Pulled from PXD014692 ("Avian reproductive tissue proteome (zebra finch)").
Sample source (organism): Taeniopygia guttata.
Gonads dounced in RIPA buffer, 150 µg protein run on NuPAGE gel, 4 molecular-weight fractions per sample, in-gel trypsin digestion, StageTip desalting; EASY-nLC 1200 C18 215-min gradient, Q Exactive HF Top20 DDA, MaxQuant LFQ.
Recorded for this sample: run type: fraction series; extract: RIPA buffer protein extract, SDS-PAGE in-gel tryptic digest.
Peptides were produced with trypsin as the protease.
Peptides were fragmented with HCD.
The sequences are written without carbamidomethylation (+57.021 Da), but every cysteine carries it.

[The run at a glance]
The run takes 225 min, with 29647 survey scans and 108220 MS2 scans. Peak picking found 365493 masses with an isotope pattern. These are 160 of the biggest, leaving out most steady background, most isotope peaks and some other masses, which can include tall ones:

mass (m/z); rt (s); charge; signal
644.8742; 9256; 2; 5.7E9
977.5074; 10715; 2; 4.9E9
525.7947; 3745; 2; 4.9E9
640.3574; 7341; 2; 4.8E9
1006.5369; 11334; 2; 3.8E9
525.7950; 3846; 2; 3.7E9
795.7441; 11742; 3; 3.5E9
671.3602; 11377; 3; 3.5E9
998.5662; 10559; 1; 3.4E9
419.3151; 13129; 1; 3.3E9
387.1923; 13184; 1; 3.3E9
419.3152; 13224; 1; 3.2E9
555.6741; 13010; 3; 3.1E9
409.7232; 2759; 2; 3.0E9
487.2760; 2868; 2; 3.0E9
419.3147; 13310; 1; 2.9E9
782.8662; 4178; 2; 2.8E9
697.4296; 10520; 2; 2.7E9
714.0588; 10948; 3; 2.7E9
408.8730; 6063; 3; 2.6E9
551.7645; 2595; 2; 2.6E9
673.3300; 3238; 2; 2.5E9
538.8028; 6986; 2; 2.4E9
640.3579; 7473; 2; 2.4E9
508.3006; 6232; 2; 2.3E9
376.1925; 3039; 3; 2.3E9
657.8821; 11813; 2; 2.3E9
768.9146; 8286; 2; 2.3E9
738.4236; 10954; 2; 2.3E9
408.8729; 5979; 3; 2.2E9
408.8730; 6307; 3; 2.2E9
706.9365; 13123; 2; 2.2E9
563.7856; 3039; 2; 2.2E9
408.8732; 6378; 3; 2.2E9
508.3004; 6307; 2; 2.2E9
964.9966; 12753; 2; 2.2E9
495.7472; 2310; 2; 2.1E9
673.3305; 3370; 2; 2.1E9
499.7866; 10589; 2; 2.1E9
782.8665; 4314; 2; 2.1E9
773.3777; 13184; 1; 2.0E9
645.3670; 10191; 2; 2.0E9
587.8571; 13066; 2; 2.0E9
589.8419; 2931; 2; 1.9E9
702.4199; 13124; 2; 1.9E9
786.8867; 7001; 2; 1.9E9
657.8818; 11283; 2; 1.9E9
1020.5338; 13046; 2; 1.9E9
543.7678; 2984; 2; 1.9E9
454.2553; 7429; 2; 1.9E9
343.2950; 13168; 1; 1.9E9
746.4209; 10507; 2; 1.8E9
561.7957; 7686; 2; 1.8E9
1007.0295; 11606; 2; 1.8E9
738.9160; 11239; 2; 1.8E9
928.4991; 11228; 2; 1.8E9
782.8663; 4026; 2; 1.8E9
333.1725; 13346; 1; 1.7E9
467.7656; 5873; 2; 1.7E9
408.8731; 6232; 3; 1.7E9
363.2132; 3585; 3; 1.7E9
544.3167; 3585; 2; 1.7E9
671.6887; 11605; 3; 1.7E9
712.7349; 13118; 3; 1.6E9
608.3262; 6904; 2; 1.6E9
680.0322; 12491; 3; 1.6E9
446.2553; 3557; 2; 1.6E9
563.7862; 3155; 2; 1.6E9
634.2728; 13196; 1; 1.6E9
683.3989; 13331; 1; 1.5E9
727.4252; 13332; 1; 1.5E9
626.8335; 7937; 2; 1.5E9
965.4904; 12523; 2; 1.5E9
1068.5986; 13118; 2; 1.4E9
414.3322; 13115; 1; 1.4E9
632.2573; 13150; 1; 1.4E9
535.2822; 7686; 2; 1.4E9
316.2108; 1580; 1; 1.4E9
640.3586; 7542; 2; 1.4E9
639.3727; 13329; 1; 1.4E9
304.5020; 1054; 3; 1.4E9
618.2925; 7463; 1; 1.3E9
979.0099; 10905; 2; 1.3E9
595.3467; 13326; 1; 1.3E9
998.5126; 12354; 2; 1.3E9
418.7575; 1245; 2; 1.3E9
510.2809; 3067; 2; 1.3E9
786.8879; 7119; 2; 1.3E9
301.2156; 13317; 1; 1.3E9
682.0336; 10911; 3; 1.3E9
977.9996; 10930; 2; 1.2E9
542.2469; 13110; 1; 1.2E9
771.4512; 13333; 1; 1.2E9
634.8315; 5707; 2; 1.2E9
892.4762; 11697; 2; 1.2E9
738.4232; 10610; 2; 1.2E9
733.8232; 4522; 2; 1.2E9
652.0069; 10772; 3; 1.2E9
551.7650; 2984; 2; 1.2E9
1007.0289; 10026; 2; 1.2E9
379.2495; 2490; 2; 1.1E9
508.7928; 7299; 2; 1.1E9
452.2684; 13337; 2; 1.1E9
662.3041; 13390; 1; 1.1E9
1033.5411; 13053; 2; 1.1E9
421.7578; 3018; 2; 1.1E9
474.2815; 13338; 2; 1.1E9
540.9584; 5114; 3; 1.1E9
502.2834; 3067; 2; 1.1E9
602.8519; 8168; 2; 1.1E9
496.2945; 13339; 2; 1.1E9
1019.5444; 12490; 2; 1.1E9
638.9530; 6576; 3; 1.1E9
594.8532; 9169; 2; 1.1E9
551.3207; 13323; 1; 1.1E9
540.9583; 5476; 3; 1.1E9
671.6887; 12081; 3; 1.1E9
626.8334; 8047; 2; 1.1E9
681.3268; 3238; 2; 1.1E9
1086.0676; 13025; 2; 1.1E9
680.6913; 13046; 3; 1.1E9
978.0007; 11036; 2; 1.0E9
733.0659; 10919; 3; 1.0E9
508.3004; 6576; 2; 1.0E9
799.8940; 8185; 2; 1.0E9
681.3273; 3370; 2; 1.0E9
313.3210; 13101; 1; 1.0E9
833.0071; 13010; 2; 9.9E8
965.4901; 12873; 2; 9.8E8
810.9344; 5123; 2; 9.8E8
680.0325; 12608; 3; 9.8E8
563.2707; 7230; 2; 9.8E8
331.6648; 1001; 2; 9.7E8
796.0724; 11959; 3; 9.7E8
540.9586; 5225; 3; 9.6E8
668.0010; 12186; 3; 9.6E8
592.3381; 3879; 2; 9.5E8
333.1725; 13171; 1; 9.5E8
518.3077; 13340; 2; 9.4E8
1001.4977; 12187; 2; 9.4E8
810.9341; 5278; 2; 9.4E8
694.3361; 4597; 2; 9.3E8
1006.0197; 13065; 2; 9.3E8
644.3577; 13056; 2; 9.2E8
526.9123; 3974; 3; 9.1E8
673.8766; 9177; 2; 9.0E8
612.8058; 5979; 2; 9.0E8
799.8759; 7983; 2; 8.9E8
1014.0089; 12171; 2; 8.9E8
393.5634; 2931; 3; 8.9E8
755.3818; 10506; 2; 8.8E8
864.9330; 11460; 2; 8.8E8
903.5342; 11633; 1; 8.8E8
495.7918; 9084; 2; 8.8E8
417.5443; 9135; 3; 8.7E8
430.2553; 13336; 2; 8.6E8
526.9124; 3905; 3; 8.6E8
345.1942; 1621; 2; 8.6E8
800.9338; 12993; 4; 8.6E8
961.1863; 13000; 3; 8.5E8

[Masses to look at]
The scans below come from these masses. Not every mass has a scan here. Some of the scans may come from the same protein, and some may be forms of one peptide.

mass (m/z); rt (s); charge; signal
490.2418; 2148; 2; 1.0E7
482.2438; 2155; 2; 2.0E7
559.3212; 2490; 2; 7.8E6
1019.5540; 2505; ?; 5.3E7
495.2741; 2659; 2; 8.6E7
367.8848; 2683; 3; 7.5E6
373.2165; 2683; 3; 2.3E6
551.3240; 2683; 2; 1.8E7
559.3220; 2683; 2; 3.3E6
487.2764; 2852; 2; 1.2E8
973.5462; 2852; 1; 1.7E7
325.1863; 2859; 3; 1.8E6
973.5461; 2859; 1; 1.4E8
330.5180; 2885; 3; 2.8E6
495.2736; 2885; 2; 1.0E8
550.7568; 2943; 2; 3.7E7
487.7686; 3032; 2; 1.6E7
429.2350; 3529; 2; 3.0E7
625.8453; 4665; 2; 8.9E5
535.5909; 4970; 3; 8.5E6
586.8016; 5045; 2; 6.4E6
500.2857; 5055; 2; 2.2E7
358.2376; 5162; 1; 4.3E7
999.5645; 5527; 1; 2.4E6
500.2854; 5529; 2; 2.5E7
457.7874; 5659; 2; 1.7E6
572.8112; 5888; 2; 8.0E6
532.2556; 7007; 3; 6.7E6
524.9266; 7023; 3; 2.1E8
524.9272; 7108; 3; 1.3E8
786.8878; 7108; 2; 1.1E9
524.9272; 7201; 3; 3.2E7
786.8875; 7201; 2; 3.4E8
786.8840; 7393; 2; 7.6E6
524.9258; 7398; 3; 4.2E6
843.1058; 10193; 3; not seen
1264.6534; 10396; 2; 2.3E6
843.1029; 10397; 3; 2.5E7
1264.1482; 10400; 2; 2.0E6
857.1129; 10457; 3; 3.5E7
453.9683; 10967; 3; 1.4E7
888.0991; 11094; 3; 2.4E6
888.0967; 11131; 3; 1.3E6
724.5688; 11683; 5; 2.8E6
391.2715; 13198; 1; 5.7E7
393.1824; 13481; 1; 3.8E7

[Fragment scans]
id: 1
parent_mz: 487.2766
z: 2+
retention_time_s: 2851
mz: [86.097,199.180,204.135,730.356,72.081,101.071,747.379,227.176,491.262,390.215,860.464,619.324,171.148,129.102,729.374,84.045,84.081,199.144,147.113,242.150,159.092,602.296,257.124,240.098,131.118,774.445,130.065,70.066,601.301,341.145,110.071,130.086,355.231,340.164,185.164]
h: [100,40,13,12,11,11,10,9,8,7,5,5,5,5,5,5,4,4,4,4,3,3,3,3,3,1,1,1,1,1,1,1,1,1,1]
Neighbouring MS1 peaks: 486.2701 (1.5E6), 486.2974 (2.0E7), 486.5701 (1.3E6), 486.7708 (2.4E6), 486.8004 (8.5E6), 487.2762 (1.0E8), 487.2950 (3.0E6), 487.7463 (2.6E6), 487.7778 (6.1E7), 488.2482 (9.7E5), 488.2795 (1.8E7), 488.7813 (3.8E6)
Top hit: LLQQTWGK (0.99)
From: Hemoglobin alpha, subunit D (HBAD, B5FXM1) (or a close relative)
Fragment matches:
84.045 → Q-NH3 immonium
84.081 → K-NH3 immonium
86.097 → L/I immonium
101.071 → Q immonium
129.102 → y1-H2O
130.086 → y1-NH3
147.113 → y1
159.092 → W immonium
199.180 → a2
204.135 → y2
227.176 → b2
242.150 → internal LQ
257.124 → internal QQ
355.231 → b3
390.215 → y3
491.262 → y4
602.296 → y5-NH3
619.324 → y5
729.374 → y6-H2O
730.356 → y6-NH3
747.379 → y6
860.464 → y7

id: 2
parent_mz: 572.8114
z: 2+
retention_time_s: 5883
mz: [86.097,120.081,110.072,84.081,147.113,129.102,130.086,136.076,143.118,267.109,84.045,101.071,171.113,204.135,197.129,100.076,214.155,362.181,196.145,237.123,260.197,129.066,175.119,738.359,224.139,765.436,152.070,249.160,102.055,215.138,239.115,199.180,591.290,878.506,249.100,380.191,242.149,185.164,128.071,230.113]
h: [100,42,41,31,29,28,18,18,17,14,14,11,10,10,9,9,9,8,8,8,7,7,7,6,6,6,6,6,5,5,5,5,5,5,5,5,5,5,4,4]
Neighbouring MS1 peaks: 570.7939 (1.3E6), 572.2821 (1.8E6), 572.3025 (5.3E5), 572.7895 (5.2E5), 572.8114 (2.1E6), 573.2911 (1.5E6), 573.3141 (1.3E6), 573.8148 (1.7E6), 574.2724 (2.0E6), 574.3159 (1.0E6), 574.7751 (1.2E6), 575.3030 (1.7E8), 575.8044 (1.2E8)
Top hit: HELPNFFLK (0.99)
From: Uncharacterized protein (A0A674GWP8)
Fragment matches:
84.045 → E-H2O immonium
84.081 → K-NH3 immonium
86.097 → L/I immonium
102.055 → E immonium
110.072 → H immonium
120.081 → F immonium
129.102 → y1-H2O
130.086 → y1-NH3
147.113 → y1
239.115 → a2
249.100 → b2-H2O
260.197 → y2
267.109 → b2
362.181 → b3-H2O
380.191 → b3
591.290 → b5
738.359 → b6
765.436 → y6
878.506 → y7

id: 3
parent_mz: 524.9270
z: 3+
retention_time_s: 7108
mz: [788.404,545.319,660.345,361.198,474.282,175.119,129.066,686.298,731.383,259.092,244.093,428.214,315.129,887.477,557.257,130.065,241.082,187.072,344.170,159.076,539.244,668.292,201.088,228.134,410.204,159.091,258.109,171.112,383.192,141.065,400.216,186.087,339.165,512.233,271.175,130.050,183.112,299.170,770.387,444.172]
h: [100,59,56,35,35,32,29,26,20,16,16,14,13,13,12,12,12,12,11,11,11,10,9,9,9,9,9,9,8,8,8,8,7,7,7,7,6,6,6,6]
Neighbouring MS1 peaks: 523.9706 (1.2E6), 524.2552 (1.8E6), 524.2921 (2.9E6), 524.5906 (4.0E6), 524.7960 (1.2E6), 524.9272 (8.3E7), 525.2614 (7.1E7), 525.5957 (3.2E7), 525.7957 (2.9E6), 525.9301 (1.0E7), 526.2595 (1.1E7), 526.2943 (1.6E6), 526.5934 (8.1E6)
Top hit: LGGAEEEVGADALWR (0.99)
From: Hemoglobin alpha, subunit D (HBAD, B5FXM1) (or a close relative)
Fragment matches:
129.066 → internal GA
159.076 → internal AD-CO
159.091 → W immonium
171.112 → b2
175.119 → y1
186.087 → internal GGA
187.072 → internal AD
201.088 → internal AE
228.134 → b3
241.082 → internal EE-H2O
244.093 → internal GAD
258.109 → internal GAE
259.092 → internal EE
271.175 → a4
299.170 → b4
315.129 → internal GGAE
344.170 → y2-NH3
361.198 → y2
400.216 → a5
410.204 → b5-H2O
428.214 → b5
474.282 → y3
539.244 → b6-H2O
545.319 → y4
557.257 → b6
660.345 → y5
668.292 → b7-H2O
686.298 → b7
731.383 → y6
770.387 → y7-H2O
788.404 → y7
887.477 → y8

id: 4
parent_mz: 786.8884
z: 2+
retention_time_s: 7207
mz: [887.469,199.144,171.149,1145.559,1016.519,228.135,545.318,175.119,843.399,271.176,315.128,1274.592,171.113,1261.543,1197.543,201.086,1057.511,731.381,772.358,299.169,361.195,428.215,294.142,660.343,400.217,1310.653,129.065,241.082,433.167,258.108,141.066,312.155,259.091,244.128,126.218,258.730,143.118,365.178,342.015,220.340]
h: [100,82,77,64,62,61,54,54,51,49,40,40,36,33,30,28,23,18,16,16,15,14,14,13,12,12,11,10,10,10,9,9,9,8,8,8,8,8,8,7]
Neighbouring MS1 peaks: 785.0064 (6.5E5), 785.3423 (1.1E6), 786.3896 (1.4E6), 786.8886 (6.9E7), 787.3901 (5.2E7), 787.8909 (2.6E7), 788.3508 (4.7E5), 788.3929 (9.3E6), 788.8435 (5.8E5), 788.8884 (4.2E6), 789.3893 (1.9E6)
The same neutral mass as scan 3, at another charge, but 2 min later. Recurring here: that scan's b4, b5, y1, y2, y4, y5, y6 and y8.
Top hit: LGGAEEEVGADALWR (0.99)
From: Hemoglobin alpha, subunit D (HBAD, B5FXM1) (or a close relative)
Fragment matches:
129.065 → internal GA
143.118 → a2
171.113 → b2
175.119 → y1
201.086 → internal AE
228.135 → b3
241.082 → internal EE-H2O
258.108 → internal GAE
259.091 → internal EE
271.176 → a4
299.169 → b4
315.128 → internal GGAE
361.195 → y2
400.217 → a5
428.215 → b5
545.318 → y4
660.343 → y5
731.381 → y6
887.469 → y8
1016.519 → y9
1145.559 → y10
1274.592 → y11

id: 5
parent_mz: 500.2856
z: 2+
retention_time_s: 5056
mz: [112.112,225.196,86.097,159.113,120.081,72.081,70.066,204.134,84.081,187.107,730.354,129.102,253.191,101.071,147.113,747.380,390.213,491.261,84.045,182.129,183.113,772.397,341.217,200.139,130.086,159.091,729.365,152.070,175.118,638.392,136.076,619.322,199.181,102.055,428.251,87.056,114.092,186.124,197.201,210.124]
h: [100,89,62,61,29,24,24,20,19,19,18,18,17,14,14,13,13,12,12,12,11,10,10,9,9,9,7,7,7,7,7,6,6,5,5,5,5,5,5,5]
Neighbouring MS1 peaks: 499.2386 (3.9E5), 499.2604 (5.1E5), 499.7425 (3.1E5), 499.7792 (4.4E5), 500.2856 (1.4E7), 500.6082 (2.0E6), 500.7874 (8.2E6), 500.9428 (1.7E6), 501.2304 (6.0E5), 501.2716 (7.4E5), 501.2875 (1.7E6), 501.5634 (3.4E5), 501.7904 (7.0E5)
Compared with scan 1, this peptide measures about 26.02 Da heavier. Recurring here: that scan's y1, y2, y3, y4, y5 and y6. Moved by the same mass: scan 1's b2 to 253.191.
Top hit: (+26.02)-LLQQTWGK (0.80)
From: Hemoglobin alpha, subunit D (HBAD, B5FXM1) (or a close relative), if the peptide is right
Fragment matches:
84.045 → Q-NH3 immonium
84.081 → K-NH3 immonium
86.097 → L/I immonium
101.071 → Q immonium
112.112 → a1
129.102 → y1-H2O
130.086 → y1-NH3
147.113 → y1
159.091 → W immonium
186.124 → y2-H2O
187.107 → y2-NH3
204.134 → y2
225.196 → a2
253.191 → b2
390.213 → y3
491.261 → y4
619.322 → y5
729.365 → y6-H2O
730.354 → y6-NH3
747.380 → y6

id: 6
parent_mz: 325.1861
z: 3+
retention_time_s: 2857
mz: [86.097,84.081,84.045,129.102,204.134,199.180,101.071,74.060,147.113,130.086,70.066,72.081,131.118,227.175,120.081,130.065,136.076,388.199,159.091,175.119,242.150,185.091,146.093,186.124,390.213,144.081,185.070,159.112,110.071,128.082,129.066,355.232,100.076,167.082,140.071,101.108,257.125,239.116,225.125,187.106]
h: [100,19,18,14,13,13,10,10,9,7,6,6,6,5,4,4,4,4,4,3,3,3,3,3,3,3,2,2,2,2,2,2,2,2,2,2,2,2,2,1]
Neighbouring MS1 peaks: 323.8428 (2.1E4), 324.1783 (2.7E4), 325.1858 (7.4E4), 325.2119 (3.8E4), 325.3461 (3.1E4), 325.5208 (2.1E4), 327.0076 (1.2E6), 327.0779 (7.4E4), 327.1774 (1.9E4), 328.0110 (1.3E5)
The same neutral mass as scan 1, in a different charge state and at about the same time. The peaks in common include that scan's b2, b3, y1, y2 and y3.
Top hit: LLQQTWGK (0.99)
From: Hemoglobin alpha, subunit D (HBAD, B5FXM1) (or a close relative)
Fragment matches:
74.060 → y1^2
84.045 → Q-NH3 immonium
84.081 → K-NH3 immonium
86.097 → L/I immonium
101.071 → Q immonium
101.108 → K immonium
129.102 → y1-H2O
130.086 → y1-NH3
147.113 → y1
159.091 → W immonium
186.124 → y2-H2O
187.106 → y2-NH3
199.180 → a2
204.134 → y2
227.175 → b2
242.150 → internal LQ
257.125 → internal QQ
355.232 → b3
390.213 → y3

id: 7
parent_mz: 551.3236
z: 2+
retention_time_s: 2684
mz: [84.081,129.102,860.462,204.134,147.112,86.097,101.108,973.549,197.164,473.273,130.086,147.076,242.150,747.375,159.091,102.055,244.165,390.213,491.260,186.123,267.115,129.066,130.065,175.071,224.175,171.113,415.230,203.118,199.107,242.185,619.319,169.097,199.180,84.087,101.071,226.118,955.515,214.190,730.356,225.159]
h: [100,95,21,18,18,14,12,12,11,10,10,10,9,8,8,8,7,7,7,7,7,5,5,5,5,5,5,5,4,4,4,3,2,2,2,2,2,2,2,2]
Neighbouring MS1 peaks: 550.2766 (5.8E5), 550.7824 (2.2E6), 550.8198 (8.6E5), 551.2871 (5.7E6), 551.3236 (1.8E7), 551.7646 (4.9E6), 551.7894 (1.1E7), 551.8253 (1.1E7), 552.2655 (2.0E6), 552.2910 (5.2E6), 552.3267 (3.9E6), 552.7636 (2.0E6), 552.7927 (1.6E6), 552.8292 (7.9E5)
Relative to scan 1, the neutral mass is about 128.09 Da heavier. The peaks in common include that scan's y1, y2, y3, y4, y5, y6 and y7.
Top hit: KLLQQTWGK (0.99)
From: Hemoglobin alpha, subunit D (HBAD, B5FXM1) (or a close relative)
Fragment matches:
84.081 → K-NH3 immonium
86.097 → L/I immonium
101.071 → Q immonium
101.108 → a1
129.102 → y1-H2O
130.086 → y1-NH3
147.112 → y1
159.091 → W immonium
186.123 → y2-H2O
204.134 → y2
214.190 → a2
224.175 → b2-H2O
225.159 → b2-NH3
242.185 → b2
390.213 → y3
491.260 → y4
619.319 → y5
730.356 → y6-NH3
747.375 → y6
860.462 → y7
973.549 → y8

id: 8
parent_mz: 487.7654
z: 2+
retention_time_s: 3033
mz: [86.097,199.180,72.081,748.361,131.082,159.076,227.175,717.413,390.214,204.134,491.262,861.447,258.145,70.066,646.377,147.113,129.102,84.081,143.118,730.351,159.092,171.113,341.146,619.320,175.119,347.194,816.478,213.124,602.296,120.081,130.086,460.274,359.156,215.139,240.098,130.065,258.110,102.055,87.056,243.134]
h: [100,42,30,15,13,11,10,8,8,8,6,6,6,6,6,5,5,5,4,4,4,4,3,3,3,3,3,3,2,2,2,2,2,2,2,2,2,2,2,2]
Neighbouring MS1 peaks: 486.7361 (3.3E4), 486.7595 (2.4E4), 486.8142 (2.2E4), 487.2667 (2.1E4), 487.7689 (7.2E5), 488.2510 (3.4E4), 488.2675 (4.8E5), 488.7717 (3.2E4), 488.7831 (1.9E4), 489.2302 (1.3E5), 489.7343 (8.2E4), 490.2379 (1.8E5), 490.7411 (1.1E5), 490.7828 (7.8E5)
Relative to scan 1, this peptide measures about 0.98 Da heavier. Shared peaks include that scan's b2, y1, y2, y3, y4 and y5. Moved by the same mass: that scan's y6 to 748.361, y7 to 861.447.
Top hit: LLQ(+0.98)QTWGK (0.95)
From: Hemoglobin alpha, subunit D (HBAD, B5FXM1) (or a close relative)
Fragment matches:
84.081 → K-NH3 immonium
86.097 → L/I immonium
129.102 → y1-H2O
130.086 → y1-NH3
147.113 → y1
159.092 → W immonium
199.180 → a2
204.134 → y2
215.139 → internal LQ(+0.98)-CO
227.175 → b2
243.134 → internal LQ(+0.98)
258.110 → internal Q(+0.98)Q
341.146 → internal Q(+0.98)QT-H2O
359.156 → internal Q(+0.98)QT
390.214 → y3
491.262 → y4
602.296 → y5-NH3
619.320 → y5
730.351 → y6-H2O
748.361 → y6
861.447 → y7

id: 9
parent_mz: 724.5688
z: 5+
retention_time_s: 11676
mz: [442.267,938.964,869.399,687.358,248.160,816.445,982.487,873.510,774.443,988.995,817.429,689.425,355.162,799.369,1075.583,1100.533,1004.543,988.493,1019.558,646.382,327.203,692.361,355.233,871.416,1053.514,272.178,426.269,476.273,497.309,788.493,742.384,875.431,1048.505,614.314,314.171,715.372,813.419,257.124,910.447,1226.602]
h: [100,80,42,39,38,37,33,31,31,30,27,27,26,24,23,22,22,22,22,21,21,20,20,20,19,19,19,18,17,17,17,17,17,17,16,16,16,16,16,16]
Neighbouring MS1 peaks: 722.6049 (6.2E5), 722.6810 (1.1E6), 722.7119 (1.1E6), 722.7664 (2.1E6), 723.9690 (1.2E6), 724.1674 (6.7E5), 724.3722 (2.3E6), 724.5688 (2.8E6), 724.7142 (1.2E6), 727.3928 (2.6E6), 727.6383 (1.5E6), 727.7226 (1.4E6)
Top hit: LLQQTWGKLGGAEEEVGADALWRMFHSYPPTK selected as M+3 (0.90)
From: Hemoglobin alpha, subunit D (HBAD, B5FXM1) (or a close relative)
Fragment matches:
248.160 → y2
327.203 → y3-H2O
355.233 → b3
442.267 → y4
692.361 → y6
817.429 → y13^2
910.447 → y15^2
938.964 → y16^2
988.493 → y17^2
988.995 → y17^2 iso1

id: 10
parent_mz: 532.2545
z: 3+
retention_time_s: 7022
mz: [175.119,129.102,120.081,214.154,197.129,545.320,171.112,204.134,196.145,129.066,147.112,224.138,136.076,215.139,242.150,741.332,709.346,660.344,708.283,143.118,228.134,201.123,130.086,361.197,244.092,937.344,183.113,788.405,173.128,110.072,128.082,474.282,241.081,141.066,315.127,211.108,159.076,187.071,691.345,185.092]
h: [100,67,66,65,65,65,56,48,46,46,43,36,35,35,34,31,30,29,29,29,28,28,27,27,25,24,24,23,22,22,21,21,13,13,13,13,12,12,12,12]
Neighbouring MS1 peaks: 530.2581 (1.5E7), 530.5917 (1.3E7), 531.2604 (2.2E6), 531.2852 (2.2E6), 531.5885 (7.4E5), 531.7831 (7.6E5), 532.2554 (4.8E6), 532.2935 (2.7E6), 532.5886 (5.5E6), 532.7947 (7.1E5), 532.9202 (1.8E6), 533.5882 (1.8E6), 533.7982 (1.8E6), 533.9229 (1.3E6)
Against scan 4, this peptide measures about 21.98 Da heavier. The peaks in common include scan 4's b2, b3, y1, y2, y4 and y5.
Top hit: LGGAEEEVGADALWR, carrying a sodium ion in place of a proton (+21.982 Da) at an undetermined site (0.90)
From: Hemoglobin alpha, subunit D (HBAD, B5FXM1) (or a close relative)
Fragment matches:
143.118 → a2
171.112 → b2
175.119 → y1
228.134 → b3
244.092 → internal GAD
315.127 → internal GADA
361.197 → y2
474.282 → y3
545.320 → y4
660.344 → y5
708.283 → b7
741.332 → y14^2
788.405 → y7

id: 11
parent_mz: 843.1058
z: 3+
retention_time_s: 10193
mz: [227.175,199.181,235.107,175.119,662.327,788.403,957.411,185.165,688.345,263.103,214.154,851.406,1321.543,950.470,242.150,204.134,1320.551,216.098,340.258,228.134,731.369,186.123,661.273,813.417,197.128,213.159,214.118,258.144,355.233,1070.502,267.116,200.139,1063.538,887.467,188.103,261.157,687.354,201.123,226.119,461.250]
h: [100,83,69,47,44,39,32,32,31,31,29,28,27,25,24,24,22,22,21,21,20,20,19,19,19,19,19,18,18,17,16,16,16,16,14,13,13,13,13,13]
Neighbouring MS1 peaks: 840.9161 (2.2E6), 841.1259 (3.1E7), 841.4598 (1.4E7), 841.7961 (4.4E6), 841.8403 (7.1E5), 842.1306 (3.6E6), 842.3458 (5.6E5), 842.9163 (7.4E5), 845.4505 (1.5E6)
Compared with scan 3, this peptide measures about 954.54 Da heavier. Shared peaks include scan 3's y1, y7 and y8.
Top hit: LLQQTWGKLGGAEEEVGADALWR (0.60)
From: Hemoglobin alpha, subunit D (HBAD, B5FXM1) (or a close relative), if the peptide is right
Fragment matches:
175.119 → y1
199.181 → a2
227.175 → b2
228.134 → internal LGG
355.233 → b3
788.403 → y7
887.467 → y8

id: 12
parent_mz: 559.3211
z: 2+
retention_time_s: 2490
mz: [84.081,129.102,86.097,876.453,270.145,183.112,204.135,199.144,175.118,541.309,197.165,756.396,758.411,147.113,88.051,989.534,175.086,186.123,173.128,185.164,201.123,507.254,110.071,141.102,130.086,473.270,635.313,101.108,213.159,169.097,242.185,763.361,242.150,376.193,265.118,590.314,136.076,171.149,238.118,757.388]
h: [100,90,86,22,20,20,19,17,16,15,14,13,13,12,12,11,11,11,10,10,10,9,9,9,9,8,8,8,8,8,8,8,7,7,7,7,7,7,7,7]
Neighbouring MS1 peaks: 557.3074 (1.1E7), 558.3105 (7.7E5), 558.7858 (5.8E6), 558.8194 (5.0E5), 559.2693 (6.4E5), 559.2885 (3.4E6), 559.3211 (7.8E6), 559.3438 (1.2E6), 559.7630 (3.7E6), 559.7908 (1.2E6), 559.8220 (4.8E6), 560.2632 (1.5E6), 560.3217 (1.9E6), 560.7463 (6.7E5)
Compared with scan 7, the neutral mass is about 15.99 Da heavier. The peaks in common include that scan's b2, y1 and y2. Moved by the same mass: scan 7's y4 to 507.254, y5 to 635.313, y6 to 763.361, y7 to 876.453, y8 to 989.534.
Top hit: KLLQQTW(+15.99)GK (0.75)
From: Hemoglobin alpha, subunit D (HBAD, B5FXM1) (or a close relative), if the peptide is right
Fragment matches:
84.081 → K-NH3 immonium
86.097 → L/I immonium
101.108 → a1
129.102 → y1-H2O
130.086 → y1-NH3
147.113 → y1
186.123 → y2-H2O
204.135 → y2
242.185 → b2
507.254 → y4
635.313 → y5
763.361 → y6
876.453 → y7
989.534 → y8

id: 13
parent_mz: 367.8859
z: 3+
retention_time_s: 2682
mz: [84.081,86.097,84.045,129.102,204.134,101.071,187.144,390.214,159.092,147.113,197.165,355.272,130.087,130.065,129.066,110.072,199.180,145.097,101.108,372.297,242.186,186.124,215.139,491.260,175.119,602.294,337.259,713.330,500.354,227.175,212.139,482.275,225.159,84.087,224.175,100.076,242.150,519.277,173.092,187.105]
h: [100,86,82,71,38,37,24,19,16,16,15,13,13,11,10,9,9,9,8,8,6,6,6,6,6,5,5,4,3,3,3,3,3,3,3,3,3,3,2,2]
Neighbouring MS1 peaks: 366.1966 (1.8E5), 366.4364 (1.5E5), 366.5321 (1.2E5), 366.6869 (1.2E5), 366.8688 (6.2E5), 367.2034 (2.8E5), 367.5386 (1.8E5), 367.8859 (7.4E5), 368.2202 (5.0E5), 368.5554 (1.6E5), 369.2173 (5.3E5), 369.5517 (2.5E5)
Same neutral mass as scan 7, at another charge and at about the same time. Recurring here: scan 7's b2, y1, y2, y3 and y4.
Top hit: KLLQQTWGK (0.99)
From: Hemoglobin alpha, subunit D (HBAD, B5FXM1) (or a close relative)
Fragment matches:
84.045 → Q-NH3 immonium
84.081 → K-NH3 immonium
86.097 → L/I immonium
101.071 → Q immonium
101.108 → a1
129.102 → y1-H2O
130.087 → y1-NH3
147.113 → y1
159.092 → W immonium
186.124 → y2-H2O
187.105 → y2-NH3
204.134 → y2
224.175 → b2-H2O
225.159 → b2-NH3
242.186 → b2
337.259 → b3-H2O
355.272 → b3
390.214 → y3
491.260 → y4
602.294 → y5-NH3

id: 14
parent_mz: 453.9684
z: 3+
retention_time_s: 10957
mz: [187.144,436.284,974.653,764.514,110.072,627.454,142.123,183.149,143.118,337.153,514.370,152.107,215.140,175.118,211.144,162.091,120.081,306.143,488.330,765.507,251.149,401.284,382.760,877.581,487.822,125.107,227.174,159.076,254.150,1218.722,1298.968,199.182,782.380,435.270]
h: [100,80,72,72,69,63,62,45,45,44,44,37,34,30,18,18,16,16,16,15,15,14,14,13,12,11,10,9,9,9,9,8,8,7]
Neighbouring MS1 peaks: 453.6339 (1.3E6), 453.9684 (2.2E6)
Top hit: LTGLPLHLLLLR selected as M+1 (0.99)
From: Uncharacterized protein (A0A674GWP8)
Fragment matches:
110.072 → H immonium
159.076 → internal TG
175.118 → y1
183.149 → internal LP-CO
187.144 → a2
199.182 → internal LL-CO
211.144 → internal LP
215.140 → b2
227.174 → internal LL
251.149 → internal LH
254.150 → b3-H2O
382.760 → y6^2
401.284 → y3
487.822 → y8^2
514.370 → y4
627.454 → y5
764.514 → y6
877.581 → y7
974.653 → y8

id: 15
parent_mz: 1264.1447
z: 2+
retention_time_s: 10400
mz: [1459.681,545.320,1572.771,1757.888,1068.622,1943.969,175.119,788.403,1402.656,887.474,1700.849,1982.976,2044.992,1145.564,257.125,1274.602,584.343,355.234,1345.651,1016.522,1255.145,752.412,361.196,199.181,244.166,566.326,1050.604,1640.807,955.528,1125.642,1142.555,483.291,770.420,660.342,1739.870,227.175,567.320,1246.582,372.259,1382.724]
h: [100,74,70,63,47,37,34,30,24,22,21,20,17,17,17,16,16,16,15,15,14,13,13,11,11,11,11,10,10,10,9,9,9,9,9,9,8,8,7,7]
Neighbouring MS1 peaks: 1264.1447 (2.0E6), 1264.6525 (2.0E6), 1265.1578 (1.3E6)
Against scan 4, the neutral mass is about 954.51 Da heavier. Shared peaks include scan 4's y1, y2, y4, y5, y8, y9, y10 and y11. Moved by the same mass: that scan's b2 to 1125.642 (b10 here), b5 to 1382.724 (b13 here).
Top hit: LLQQTWGKLGGAEEEVGADALWR (0.99)
From: Hemoglobin alpha, subunit D (HBAD, B5FXM1) (or a close relative)
Fragment matches:
175.119 → y1
199.181 → a2
227.175 → b2
257.125 → internal QQ
355.234 → b3
361.196 → y2
483.291 → b4
545.320 → y4
566.326 → b5-H2O
567.320 → b5-NH3
584.343 → b5
660.342 → y5
752.412 → b6-H2O
770.420 → b6
788.403 → y7
887.474 → y8
955.528 → b8
1016.522 → y9
1050.604 → b9-H2O
1068.622 → b9
1125.642 → b10
1142.555 → y21-NH3^2
1145.564 → y10
1255.145 → precursor-H2O^2
1274.602 → y11
1345.651 → y12
1382.724 → b13
1402.656 → y13
1459.681 → y14
1572.771 → y15
1640.807 → b15
1700.849 → y16
1739.870 → b16
1757.888 → y17
1943.969 → y18
1982.976 → b19
2044.992 → y19

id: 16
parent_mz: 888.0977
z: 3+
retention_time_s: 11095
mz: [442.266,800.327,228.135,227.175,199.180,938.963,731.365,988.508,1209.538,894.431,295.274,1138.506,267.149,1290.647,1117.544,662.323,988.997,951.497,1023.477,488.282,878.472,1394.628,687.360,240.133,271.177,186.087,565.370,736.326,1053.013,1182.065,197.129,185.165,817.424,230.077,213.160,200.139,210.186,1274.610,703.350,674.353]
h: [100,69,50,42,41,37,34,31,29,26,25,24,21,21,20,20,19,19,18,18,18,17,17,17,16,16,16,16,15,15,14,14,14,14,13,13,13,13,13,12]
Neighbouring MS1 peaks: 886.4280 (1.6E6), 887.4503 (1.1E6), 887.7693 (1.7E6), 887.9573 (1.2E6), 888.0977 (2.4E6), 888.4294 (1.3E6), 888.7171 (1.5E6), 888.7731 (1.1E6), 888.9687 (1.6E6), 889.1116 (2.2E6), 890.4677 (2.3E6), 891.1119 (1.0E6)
Top hit: LGGAEEEVGADALWRMFHSYPPTK selected as M+1 (0.90)
From: Hemoglobin alpha, subunit D (HBAD, B5FXM1) (or a close relative)
Fragment matches:
186.087 → internal GGA
200.139 → a3
228.135 → b3
442.266 → y4
674.353 → y6-H2O
817.424 → y13^2
938.963 → y16^2
988.508 → y17^2
1053.013 → y18^2
1117.544 → y19^2
1182.065 → y20^2
1274.610 → y23^2

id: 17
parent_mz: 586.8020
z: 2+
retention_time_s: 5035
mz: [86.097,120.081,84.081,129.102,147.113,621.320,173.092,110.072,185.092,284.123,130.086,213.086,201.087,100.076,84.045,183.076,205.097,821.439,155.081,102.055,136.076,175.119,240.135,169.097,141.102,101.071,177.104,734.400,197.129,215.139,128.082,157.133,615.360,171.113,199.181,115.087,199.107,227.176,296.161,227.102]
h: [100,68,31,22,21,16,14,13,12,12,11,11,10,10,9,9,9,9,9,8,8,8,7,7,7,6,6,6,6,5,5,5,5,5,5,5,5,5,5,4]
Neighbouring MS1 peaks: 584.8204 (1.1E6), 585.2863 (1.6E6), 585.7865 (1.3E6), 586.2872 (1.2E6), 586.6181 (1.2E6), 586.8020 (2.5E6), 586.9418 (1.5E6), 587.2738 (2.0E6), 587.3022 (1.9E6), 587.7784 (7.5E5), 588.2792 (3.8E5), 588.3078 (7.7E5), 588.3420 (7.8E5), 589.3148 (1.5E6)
Top hit: FGFSIGSQTTK (0.99)
From: PEST proteolytic signal-containing nuclear protein (PCNP, A0A674G9K1)
Fragment matches:
84.045 → Q-NH3 immonium
84.081 → K-NH3 immonium
86.097 → L/I immonium
101.071 → Q immonium
120.081 → F immonium
129.102 → y1-H2O
130.086 → y1-NH3
147.113 → y1
171.113 → internal IG
177.104 → a2
205.097 → b2
621.320 → y6
734.400 → y7
821.439 → y8

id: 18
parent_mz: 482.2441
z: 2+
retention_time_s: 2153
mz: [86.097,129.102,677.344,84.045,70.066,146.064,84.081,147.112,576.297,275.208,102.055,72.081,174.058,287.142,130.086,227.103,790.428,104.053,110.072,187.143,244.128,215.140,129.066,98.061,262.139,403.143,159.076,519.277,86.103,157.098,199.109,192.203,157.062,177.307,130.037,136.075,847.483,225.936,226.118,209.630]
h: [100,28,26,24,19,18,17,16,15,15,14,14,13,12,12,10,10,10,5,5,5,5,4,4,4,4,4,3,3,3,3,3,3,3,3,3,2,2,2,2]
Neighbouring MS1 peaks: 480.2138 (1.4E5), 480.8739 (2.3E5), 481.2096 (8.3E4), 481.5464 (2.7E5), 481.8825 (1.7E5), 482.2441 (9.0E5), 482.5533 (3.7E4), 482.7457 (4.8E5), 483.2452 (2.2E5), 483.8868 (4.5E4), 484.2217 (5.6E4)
Top hit: (+42.01)-MLTGEDKK (0.99)
From: Hemoglobin alpha, subunit D (HBAD, B5FXM1) (or a close relative)
Fragment matches:
84.045 → E-H2O immonium
84.081 → K-NH3 immonium
86.097 → L/I immonium
102.055 → E immonium
104.053 → M immonium
129.102 → y1-H2O
130.086 → y1-NH3
146.064 → a1
147.112 → y1
159.076 → internal TG
174.058 → b1
187.143 → internal LT-CO
215.140 → internal LT
244.128 → internal DK
275.208 → y2
287.142 → b2
403.143 → internal TGED
519.277 → y4
576.297 → y5
677.344 → y6
790.428 → y7

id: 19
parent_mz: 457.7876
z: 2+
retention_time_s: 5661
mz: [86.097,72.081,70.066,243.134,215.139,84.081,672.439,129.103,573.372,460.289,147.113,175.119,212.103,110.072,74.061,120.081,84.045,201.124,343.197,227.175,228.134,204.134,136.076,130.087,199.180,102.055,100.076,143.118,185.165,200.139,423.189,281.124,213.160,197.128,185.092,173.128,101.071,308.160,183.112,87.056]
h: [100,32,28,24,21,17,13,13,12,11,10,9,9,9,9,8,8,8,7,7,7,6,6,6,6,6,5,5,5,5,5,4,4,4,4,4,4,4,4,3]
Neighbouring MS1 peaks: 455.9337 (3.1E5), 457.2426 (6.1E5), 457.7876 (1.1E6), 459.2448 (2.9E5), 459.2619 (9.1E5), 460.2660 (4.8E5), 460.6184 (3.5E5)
Top hit: LEVLALTR (0.98)
From: Uncharacterized protein (A0A674GWP8)
Fragment matches:
72.081 → V immonium
74.061 → T immonium
84.045 → E-H2O immonium
86.097 → L/I immonium
102.055 → E immonium
175.119 → y1
185.165 → internal VL-CO
213.160 → internal VL
215.139 → a2
243.134 → b2
460.289 → y4
573.372 → y5
672.439 → y6

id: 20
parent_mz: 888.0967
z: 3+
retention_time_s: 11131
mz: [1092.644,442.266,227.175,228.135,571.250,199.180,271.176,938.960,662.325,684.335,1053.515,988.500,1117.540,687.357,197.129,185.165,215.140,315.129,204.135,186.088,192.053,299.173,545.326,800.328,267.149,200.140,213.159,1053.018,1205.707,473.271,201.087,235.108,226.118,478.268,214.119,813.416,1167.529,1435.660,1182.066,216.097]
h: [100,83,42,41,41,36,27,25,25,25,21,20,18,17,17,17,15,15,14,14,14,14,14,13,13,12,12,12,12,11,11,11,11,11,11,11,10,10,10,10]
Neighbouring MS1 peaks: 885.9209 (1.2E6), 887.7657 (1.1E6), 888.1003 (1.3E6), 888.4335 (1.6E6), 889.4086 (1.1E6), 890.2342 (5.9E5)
Top hit: LGGAEEEVGADALWRMFHSYPPTK selected as M+1 (0.90)
From: Hemoglobin alpha, subunit D (HBAD, B5FXM1) (or a close relative)
Fragment matches:
186.088 → internal GGA
200.140 → a3
228.135 → b3
271.176 → a4
299.173 → b4
315.129 → internal GGAE
442.266 → y4
938.960 → y16^2
988.500 → y17^2
1053.018 → y18^2
1053.515 → y18^2 iso1
1117.540 → y19^2
1182.066 → y20^2

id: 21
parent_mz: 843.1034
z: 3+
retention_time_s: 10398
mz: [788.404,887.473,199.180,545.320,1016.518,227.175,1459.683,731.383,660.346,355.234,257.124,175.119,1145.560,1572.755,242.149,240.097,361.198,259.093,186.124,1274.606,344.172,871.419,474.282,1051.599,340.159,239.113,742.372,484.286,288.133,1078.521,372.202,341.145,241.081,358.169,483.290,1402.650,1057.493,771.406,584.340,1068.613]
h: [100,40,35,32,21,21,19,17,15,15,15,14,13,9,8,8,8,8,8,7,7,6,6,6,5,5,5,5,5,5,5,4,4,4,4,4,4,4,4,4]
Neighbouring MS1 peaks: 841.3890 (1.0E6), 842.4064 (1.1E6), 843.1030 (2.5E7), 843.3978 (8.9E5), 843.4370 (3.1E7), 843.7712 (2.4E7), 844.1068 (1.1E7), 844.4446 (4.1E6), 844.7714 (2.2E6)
Same neutral mass as scan 15, in a different charge state and at about the same time. Recurring here: scan 15's y7, y8, y9, y10, y11, y13, y14 and y15.
Top hit: LLQQTWGKLGGAEEEVGADALWR (0.99)
From: Hemoglobin alpha, subunit D (HBAD, B5FXM1) (or a close relative)
Fragment matches:
175.119 → y1
186.124 → internal GK
199.180 → a2
227.175 → b2
241.081 → internal EE-H2O
242.149 → internal LQ
257.124 → internal QQ
259.093 → internal EE
288.133 → internal TW
340.159 → internal QQT-H2O
344.172 → y2-NH3
355.234 → b3
358.169 → internal QQT
361.198 → y2
372.202 → internal WGK
474.282 → y3
483.290 → b4
545.320 → y4
584.340 → b5
660.346 → y5
731.383 → y6
788.404 → y7
887.473 → y8
1016.518 → y9
1051.599 → b9-NH3
1068.613 → b9
1078.521 → y20-NH3^2
1145.560 → y10
1274.606 → y11
1402.650 → y13
1459.683 → y14
1572.755 → y15

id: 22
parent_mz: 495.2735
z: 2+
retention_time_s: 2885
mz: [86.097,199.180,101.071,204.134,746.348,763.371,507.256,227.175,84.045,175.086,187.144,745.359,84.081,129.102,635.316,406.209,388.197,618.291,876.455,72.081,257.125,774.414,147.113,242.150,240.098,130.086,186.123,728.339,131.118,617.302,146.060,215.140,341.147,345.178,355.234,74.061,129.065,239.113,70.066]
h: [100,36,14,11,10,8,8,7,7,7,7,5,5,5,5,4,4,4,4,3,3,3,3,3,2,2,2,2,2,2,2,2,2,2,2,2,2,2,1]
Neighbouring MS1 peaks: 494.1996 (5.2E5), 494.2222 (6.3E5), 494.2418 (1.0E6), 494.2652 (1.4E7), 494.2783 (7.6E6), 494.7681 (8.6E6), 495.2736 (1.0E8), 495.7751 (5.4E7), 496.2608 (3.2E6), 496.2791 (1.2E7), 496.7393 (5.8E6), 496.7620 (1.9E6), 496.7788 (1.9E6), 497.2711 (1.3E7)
Relative to scan 1, the neutral mass is about 15.99 Da heavier. Shared peaks include scan 1's b2, b3, y1 and y2. Shifted by that mass: that scan's y3 to 406.209, y4 to 507.256, y5 to 635.316, y6 to 763.371, y7 to 876.455.
Top hit: LLQQTW(+15.99)GK (0.90)
From: Hemoglobin alpha, subunit D (HBAD, B5FXM1) (or a close relative)
Fragment matches:
74.061 → T immonium
84.045 → Q-NH3 immonium
84.081 → K-NH3 immonium
86.097 → L/I immonium
101.071 → Q immonium
129.102 → y1-H2O
130.086 → y1-NH3
147.113 → y1
186.123 → y2-H2O
199.180 → a2
204.134 → y2
227.175 → b2
242.150 → internal LQ
257.125 → internal QQ
355.234 → b3
388.197 → y3-H2O
406.209 → y3
507.256 → y4
617.302 → y5-H2O
618.291 → y5-NH3
635.316 → y5
745.359 → y6-H2O
746.348 → y6-NH3
763.371 → y6
876.455 → y7

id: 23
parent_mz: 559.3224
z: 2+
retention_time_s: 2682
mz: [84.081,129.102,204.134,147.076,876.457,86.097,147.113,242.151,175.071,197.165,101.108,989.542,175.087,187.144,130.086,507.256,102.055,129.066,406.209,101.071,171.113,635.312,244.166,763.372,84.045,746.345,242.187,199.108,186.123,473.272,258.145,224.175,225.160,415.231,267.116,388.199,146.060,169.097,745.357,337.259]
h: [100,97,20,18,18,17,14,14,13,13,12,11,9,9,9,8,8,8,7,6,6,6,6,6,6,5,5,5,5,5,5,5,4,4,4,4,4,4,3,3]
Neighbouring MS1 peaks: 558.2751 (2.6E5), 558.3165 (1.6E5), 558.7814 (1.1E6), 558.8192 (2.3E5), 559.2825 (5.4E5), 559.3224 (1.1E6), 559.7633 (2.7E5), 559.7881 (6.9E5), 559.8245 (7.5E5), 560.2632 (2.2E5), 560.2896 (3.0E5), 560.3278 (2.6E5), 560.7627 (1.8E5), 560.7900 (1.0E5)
Relative to scan 13, the neutral mass is about 15.99 Da heavier. Shared peaks include scan 13's b2, y1 and y2. Moved by the same mass: that scan's y3 to 406.209, y4 to 507.256.
Top hit: KLLQQTW(+15.99)GK (0.90)
From: Hemoglobin alpha, subunit D (HBAD, B5FXM1) (or a close relative)
Fragment matches:
84.045 → Q-NH3 immonium
84.081 → K-NH3 immonium
86.097 → L/I immonium
101.071 → Q immonium
101.108 → a1
129.102 → y1-H2O
130.086 → y1-NH3
147.113 → y1
186.123 → y2-H2O
204.134 → y2
224.175 → b2-H2O
225.160 → b2-NH3
242.187 → b2
337.259 → b3-H2O
388.199 → y3-H2O
406.209 → y3
507.256 → y4
635.312 → y5
745.357 → y6-H2O
746.345 → y6-NH3
763.372 → y6
876.457 → y7
989.542 → y8

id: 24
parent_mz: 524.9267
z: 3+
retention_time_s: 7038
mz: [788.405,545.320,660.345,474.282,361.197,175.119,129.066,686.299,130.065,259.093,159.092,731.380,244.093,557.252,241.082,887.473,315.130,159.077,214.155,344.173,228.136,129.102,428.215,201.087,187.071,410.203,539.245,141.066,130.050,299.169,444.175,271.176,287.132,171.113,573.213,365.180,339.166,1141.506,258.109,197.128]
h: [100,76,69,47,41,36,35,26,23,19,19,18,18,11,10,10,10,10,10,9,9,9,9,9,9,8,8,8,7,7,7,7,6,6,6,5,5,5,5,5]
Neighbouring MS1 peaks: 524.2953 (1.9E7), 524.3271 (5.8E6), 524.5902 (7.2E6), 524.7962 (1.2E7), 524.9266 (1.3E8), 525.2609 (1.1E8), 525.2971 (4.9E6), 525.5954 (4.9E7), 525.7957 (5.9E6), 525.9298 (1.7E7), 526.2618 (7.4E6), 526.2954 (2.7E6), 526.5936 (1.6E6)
Same precursor as scan 3. Recurring here: scan 3's y1, y2, y3, y4, y5, y6, y7 and y8.
Top hit: LGGAEEEVGADALWR (0.99)
From: Hemoglobin alpha, subunit D (HBAD, B5FXM1) (or a close relative)
Fragment matches:
129.066 → internal GA
159.077 → internal AD-CO
159.092 → W immonium
171.113 → b2
175.119 → y1
187.071 → internal AD
201.087 → internal AE
228.136 → b3
241.082 → internal EE-H2O
244.093 → internal GAD
258.109 → internal GAE
259.093 → internal EE
271.176 → a4
299.169 → b4
315.130 → internal GGAE
344.173 → y2-NH3
361.197 → y2
410.203 → b5-H2O
428.215 → b5
474.282 → y3
539.245 → b6-H2O
545.320 → y4
557.252 → b6
660.345 → y5
686.299 → b7
731.380 → y6
788.405 → y7
887.473 → y8

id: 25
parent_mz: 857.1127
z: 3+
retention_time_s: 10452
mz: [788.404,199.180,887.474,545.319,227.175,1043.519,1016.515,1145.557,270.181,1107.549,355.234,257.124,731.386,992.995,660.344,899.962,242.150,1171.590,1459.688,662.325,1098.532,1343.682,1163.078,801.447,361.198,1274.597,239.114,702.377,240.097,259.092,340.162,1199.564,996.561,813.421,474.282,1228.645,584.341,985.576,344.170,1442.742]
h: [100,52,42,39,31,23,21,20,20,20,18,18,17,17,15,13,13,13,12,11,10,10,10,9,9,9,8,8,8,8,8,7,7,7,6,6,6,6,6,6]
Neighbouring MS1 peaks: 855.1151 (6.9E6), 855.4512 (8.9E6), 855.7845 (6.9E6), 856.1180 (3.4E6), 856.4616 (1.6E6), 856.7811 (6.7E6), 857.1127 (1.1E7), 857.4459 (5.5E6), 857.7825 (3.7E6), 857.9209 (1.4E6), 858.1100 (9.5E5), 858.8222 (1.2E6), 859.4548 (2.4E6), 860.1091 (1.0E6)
Top hit: none found

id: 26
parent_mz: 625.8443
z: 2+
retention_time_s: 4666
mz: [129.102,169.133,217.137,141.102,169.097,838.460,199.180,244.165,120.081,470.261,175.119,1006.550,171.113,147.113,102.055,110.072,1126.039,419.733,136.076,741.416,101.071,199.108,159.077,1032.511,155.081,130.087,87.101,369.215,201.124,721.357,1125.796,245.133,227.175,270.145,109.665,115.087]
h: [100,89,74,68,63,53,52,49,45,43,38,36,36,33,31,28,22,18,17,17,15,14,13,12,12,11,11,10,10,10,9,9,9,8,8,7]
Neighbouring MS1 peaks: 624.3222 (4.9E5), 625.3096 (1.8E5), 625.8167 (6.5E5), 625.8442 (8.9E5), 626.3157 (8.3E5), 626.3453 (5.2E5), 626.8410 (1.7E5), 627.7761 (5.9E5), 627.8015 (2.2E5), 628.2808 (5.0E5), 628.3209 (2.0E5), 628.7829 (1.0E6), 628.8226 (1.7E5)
Top hit: LMPAPTAVPEPK (0.95)
From: Uncharacterized protein (A0A674GWP8)
Fragment matches:
102.055 → E immonium
129.102 → y1-H2O
130.087 → y1-NH3
147.113 → y1
217.137 → a2
244.165 → y2
245.133 → b2
270.145 → internal APT
369.215 → internal PTAV
419.733 → y8^2
470.261 → y4
741.416 → y7
838.460 → y8
1006.550 → y10

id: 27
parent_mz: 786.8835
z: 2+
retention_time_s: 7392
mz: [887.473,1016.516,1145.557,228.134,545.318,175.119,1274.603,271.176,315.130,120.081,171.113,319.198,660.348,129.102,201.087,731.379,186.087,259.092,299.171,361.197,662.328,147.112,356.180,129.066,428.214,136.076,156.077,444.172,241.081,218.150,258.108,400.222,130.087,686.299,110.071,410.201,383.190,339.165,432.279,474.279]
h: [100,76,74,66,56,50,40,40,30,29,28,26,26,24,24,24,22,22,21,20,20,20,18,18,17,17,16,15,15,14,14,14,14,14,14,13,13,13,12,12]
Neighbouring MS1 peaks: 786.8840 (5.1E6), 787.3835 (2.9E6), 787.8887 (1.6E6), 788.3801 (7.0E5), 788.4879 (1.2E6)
The same neutral mass as scan 24, at another charge, but 6 min later. The peaks in common include that scan's b7, y1, y2, y3, y4, y5, y6 and y8.
Top hit: LGGAEEEVGADALWR (0.99)
From: Hemoglobin alpha, subunit D (HBAD, B5FXM1) (or a close relative)
Fragment matches:
129.066 → internal GA
171.113 → b2
175.119 → y1
186.087 → internal GGA
201.087 → internal AE
228.134 → b3
241.081 → internal EE-H2O
258.108 → internal GAE
259.092 → internal EE
271.176 → a4
299.171 → b4
315.130 → internal GGAE
361.197 → y2
400.222 → a5
410.201 → b5-H2O
428.214 → b5
474.279 → y3
545.318 → y4
660.348 → y5
686.299 → b7
731.379 → y6
887.473 → y8
1016.516 → y9
1145.557 → y10
1274.603 → y11

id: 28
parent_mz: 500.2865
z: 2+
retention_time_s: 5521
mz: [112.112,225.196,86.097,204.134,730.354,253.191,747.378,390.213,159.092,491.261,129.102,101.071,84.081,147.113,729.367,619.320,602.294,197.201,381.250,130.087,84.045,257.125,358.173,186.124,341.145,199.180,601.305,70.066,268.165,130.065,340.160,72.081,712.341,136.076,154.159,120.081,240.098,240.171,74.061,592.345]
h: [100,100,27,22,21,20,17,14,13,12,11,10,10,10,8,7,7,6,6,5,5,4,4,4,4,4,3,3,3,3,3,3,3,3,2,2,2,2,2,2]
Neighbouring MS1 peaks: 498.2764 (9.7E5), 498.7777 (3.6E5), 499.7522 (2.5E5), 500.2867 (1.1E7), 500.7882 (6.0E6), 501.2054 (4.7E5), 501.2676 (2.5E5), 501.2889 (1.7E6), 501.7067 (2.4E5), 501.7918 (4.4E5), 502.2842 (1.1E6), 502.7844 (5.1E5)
Compared with scan 1, this peptide measures about 26.02 Da heavier. The peaks in common include that scan's y1, y2, y3, y4, y5 and y6. Moved by the same mass: that scan's b2 to 253.191, b3 to 381.250.
Top hit: (+26.02)-LLQQTWGK (0.85)
From: Hemoglobin alpha, subunit D (HBAD, B5FXM1) (or a close relative)
Fragment matches:
74.061 → T immonium
84.045 → Q-NH3 immonium
84.081 → K-NH3 immonium
86.097 → L/I immonium
101.071 → Q immonium
112.112 → a1
129.102 → y1-H2O
130.087 → y1-NH3
147.113 → y1
159.092 → W immonium
186.124 → y2-H2O
204.134 → y2
225.196 → a2
253.191 → b2
257.125 → internal QQ
340.160 → internal QQT-H2O
358.173 → internal QQT
381.250 → b3
390.213 → y3
491.261 → y4
592.345 → b5-H2O
601.305 → y5-H2O
602.294 → y5-NH3
619.320 → y5
729.367 → y6-H2O
730.354 → y6-NH3
747.378 → y6

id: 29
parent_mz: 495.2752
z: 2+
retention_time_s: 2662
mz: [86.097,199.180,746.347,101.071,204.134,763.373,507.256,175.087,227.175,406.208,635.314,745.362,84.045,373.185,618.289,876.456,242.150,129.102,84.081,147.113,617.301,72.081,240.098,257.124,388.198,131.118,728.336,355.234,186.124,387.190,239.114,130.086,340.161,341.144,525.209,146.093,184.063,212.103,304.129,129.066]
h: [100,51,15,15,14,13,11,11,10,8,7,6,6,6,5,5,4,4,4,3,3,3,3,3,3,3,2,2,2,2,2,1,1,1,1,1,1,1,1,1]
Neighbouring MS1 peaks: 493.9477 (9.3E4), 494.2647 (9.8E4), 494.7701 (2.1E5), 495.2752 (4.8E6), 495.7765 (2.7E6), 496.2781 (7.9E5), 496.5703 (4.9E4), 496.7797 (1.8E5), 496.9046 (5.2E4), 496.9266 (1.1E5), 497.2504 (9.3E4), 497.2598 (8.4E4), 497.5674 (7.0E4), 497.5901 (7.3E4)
Same precursor as scan 22, but 4 min earlier. Shared peaks include scan 22's b3, y1, y2, y3, y4, y5, y6 and y7.
Top hit: LLQQTW(+15.99)GK (0.90)
From: Hemoglobin alpha, subunit D (HBAD, B5FXM1) (or a close relative)
Fragment matches:
84.045 → Q-NH3 immonium
84.081 → K-NH3 immonium
86.097 → L/I immonium
101.071 → Q immonium
129.102 → y1-H2O
130.086 → y1-NH3
147.113 → y1
186.124 → y2-H2O
199.180 → a2
204.134 → y2
227.175 → b2
242.150 → internal LQ
257.124 → internal QQ
304.129 → internal TW(+15.99)
355.234 → b3
373.185 → y6-H2O^2
388.198 → y3-H2O
406.208 → y3
507.256 → y4
617.301 → y5-H2O
618.289 → y5-NH3
635.314 → y5
745.362 → y6-H2O
746.347 → y6-NH3
763.373 → y6
876.456 → y7

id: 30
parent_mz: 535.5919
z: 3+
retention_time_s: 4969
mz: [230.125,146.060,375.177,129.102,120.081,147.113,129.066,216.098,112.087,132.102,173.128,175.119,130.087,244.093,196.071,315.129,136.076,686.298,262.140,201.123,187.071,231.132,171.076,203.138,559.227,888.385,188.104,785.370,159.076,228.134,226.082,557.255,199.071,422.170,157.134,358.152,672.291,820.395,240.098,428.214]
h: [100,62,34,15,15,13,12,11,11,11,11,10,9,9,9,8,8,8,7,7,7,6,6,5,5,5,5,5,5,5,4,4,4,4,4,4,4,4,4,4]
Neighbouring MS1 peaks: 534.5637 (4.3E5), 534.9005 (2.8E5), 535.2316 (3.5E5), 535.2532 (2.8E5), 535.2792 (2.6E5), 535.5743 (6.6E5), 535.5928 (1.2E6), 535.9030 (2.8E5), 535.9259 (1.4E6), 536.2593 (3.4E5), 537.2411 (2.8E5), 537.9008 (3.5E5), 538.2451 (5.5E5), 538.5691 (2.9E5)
Top hit: LGGAEEEVGADALW(+31.99)R (0.35)
From: Hemoglobin alpha, subunit D (HBAD, B5FXM1) (or a close relative), if the peptide is right
Fragment matches:
112.087 → R-NH3 immonium
175.119 → y1
228.134 → b3
375.177 → y2-H2O
428.214 → b5
557.255 → b6
686.298 → b7
785.370 → b8
820.395 → y7

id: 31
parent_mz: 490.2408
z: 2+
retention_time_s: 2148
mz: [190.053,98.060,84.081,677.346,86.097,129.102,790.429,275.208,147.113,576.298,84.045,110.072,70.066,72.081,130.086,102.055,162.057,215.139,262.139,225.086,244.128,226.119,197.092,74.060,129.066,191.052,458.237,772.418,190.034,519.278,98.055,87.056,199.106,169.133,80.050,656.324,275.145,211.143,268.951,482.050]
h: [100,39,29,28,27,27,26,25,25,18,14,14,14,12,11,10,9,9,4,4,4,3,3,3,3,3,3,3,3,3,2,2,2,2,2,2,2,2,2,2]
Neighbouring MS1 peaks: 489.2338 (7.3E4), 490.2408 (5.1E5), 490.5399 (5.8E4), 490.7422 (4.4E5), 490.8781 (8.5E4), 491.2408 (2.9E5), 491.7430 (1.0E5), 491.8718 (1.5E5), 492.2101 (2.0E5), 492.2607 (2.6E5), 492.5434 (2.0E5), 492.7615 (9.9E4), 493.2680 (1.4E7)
Against scan 18, this peptide measures about 15.99 Da heavier. Shared peaks include that scan's y1, y2, y4, y5, y6 and y7. Shifted by that mass: scan 18's b1 to 190.053.
Top hit: (+42.01)-M(+15.99)LTGEDKK (0.99)
From: Hemoglobin alpha, subunit D (HBAD, B5FXM1) (or a close relative)
Fragment matches:
74.060 → T immonium
84.045 → E-H2O immonium
84.081 → K-NH3 immonium
86.097 → L/I immonium
102.055 → E immonium
129.102 → y1-H2O
130.086 → y1-NH3
147.113 → y1
162.057 → a1
190.053 → b1
215.139 → internal LT
244.128 → internal DK
275.145 → a2
275.208 → y2
519.278 → y4
576.298 → y5
677.346 → y6
772.418 → y7-H2O
790.429 → y7

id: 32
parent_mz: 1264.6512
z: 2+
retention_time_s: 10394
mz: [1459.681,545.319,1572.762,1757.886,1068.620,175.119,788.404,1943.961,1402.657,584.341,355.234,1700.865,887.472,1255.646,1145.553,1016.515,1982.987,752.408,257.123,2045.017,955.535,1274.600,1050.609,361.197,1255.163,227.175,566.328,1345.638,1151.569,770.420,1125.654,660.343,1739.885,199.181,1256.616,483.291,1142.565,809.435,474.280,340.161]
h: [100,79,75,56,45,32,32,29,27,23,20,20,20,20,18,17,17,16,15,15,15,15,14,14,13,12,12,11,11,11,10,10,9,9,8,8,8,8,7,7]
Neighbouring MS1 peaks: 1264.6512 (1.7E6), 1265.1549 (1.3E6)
Top hit: LLQQTWGKLGGAEEEVGADALWR selected as M+1 (0.99)
From: Hemoglobin alpha, subunit D (HBAD, B5FXM1) (or a close relative)
Fragment matches:
175.119 → y1
199.181 → a2
227.175 → b2
257.123 → internal QQ
355.234 → b3
361.197 → y2
474.280 → y3
483.291 → b4
545.319 → y4
566.328 → b5-H2O
584.341 → b5
660.343 → y5
752.408 → b6-H2O
770.420 → b6
788.404 → y7
809.435 → b7-H2O
887.472 → y8
955.535 → b8
1016.515 → y9
1050.609 → b9-H2O
1068.620 → b9
1145.553 → y10
1255.646 → precursor-NH3^2
1274.600 → y11
1345.638 → y12
1402.657 → y13
1459.681 → y14
1572.762 → y15
1700.865 → y16
1739.885 → b16
1757.886 → y17
1943.961 → y18
1982.987 → b19
2045.017 → y19

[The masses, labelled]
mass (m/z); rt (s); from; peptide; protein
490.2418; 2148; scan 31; (+42.01)-M(+15.99)LTGEDKK; HBAD (or a close relative)
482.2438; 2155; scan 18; (+42.01)-MLTGEDKK; HBAD (or a close relative)
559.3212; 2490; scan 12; KLLQQTW(+15.99)GK (uncertain); HBAD (or a close relative), if the peptide is right
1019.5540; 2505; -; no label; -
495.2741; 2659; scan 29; LLQQTW(+15.99)GK; HBAD (or a close relative)
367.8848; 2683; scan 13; KLLQQTWGK; HBAD (or a close relative)
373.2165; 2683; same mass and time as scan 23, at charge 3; KLLQQTW(+15.99)GK; HBAD (or a close relative)
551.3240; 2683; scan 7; KLLQQTWGK; HBAD (or a close relative)
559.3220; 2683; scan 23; KLLQQTW(+15.99)GK; HBAD (or a close relative)
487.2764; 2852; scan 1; LLQQTWGK; HBAD (or a close relative)
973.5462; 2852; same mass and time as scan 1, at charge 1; LLQQTWGK; HBAD (or a close relative)
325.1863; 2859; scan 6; LLQQTWGK; HBAD (or a close relative)
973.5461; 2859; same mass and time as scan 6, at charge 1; LLQQTWGK; HBAD (or a close relative)
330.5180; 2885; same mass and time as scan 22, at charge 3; LLQQTW(+15.99)GK; HBAD (or a close relative)
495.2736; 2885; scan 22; LLQQTW(+15.99)GK; HBAD (or a close relative)
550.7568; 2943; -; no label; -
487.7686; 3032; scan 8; LLQ(+0.98)QTWGK; HBAD (or a close relative)
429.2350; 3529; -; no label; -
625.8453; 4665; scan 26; LMPAPTAVPEPK; Uncharacterized protein (A0A674GWP8)
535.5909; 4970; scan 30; LGGAEEEVGADALW(+31.99)R (only a guess); HBAD (or a close relative), if the peptide is right
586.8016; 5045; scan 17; FGFSIGSQTTK; PCNP
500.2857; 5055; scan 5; (+26.02)-LLQQTWGK (uncertain); HBAD (or a close relative), if the peptide is right
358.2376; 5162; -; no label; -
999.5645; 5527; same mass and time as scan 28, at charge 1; (+26.02)-LLQQTWGK; HBAD (or a close relative)
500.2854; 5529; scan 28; (+26.02)-LLQQTWGK; HBAD (or a close relative)
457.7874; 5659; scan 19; LEVLALTR; Uncharacterized protein (A0A674GWP8)
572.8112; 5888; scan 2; HELPNFFLK; Uncharacterized protein (A0A674GWP8)
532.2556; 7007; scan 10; LGGAEEEVGADALWR with a sodium ion in place of a proton (+21.982 Da) (unlocalised); HBAD (or a close relative)
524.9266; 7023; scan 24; LGGAEEEVGADALWR; HBAD (or a close relative)
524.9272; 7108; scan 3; LGGAEEEVGADALWR; HBAD (or a close relative)
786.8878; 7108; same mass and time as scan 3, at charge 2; LGGAEEEVGADALWR; HBAD (or a close relative)
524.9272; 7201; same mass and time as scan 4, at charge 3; LGGAEEEVGADALWR; HBAD (or a close relative)
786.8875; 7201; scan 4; LGGAEEEVGADALWR; HBAD (or a close relative)
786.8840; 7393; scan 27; LGGAEEEVGADALWR; HBAD (or a close relative)
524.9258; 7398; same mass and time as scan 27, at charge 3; LGGAEEEVGADALWR; HBAD (or a close relative)
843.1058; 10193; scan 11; LLQQTWGKLGGAEEEVGADALWR (uncertain); HBAD (or a close relative), if the peptide is right
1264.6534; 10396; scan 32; LLQQTWGKLGGAEEEVGADALWR selected as M+1; HBAD (or a close relative)
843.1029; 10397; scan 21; LLQQTWGKLGGAEEEVGADALWR; HBAD (or a close relative)
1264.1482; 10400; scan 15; LLQQTWGKLGGAEEEVGADALWR; HBAD (or a close relative)
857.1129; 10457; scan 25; no label; -
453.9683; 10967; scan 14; LTGLPLHLLLLR selected as M+1; Uncharacterized protein (A0A674GWP8)
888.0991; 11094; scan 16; LGGAEEEVGADALWRMFHSYPPTK selected as M+1; HBAD (or a close relative)
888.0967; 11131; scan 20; LGGAEEEVGADALWRMFHSYPPTK selected as M+1; HBAD (or a close relative)
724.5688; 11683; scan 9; LLQQTWGKLGGAEEEVGADALWRMFHSYPPTK selected as M+3; HBAD (or a close relative)
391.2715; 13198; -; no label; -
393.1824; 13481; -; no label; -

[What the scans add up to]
- Scans 1, 3, 4, 6, 7, 8, 9, 10, 13, 15, 16, 18, 20, 21, 22, 23, 24, 27, 28, 29, 31 and 32: 7 peptides of Hemoglobin alpha, subunit D (HBAD, B5FXM1). These scans cover residues 1-40 of its 141 residues. Scans 5, 11, 12 and 30 may belong here too.
- Scans 2, 14, 19 and 26: 4 peptides of Uncharacterized protein (A0A674GWP8). These scans cover residues 173-181, 229-236, 249-260 and 295-306 of its 321 residues.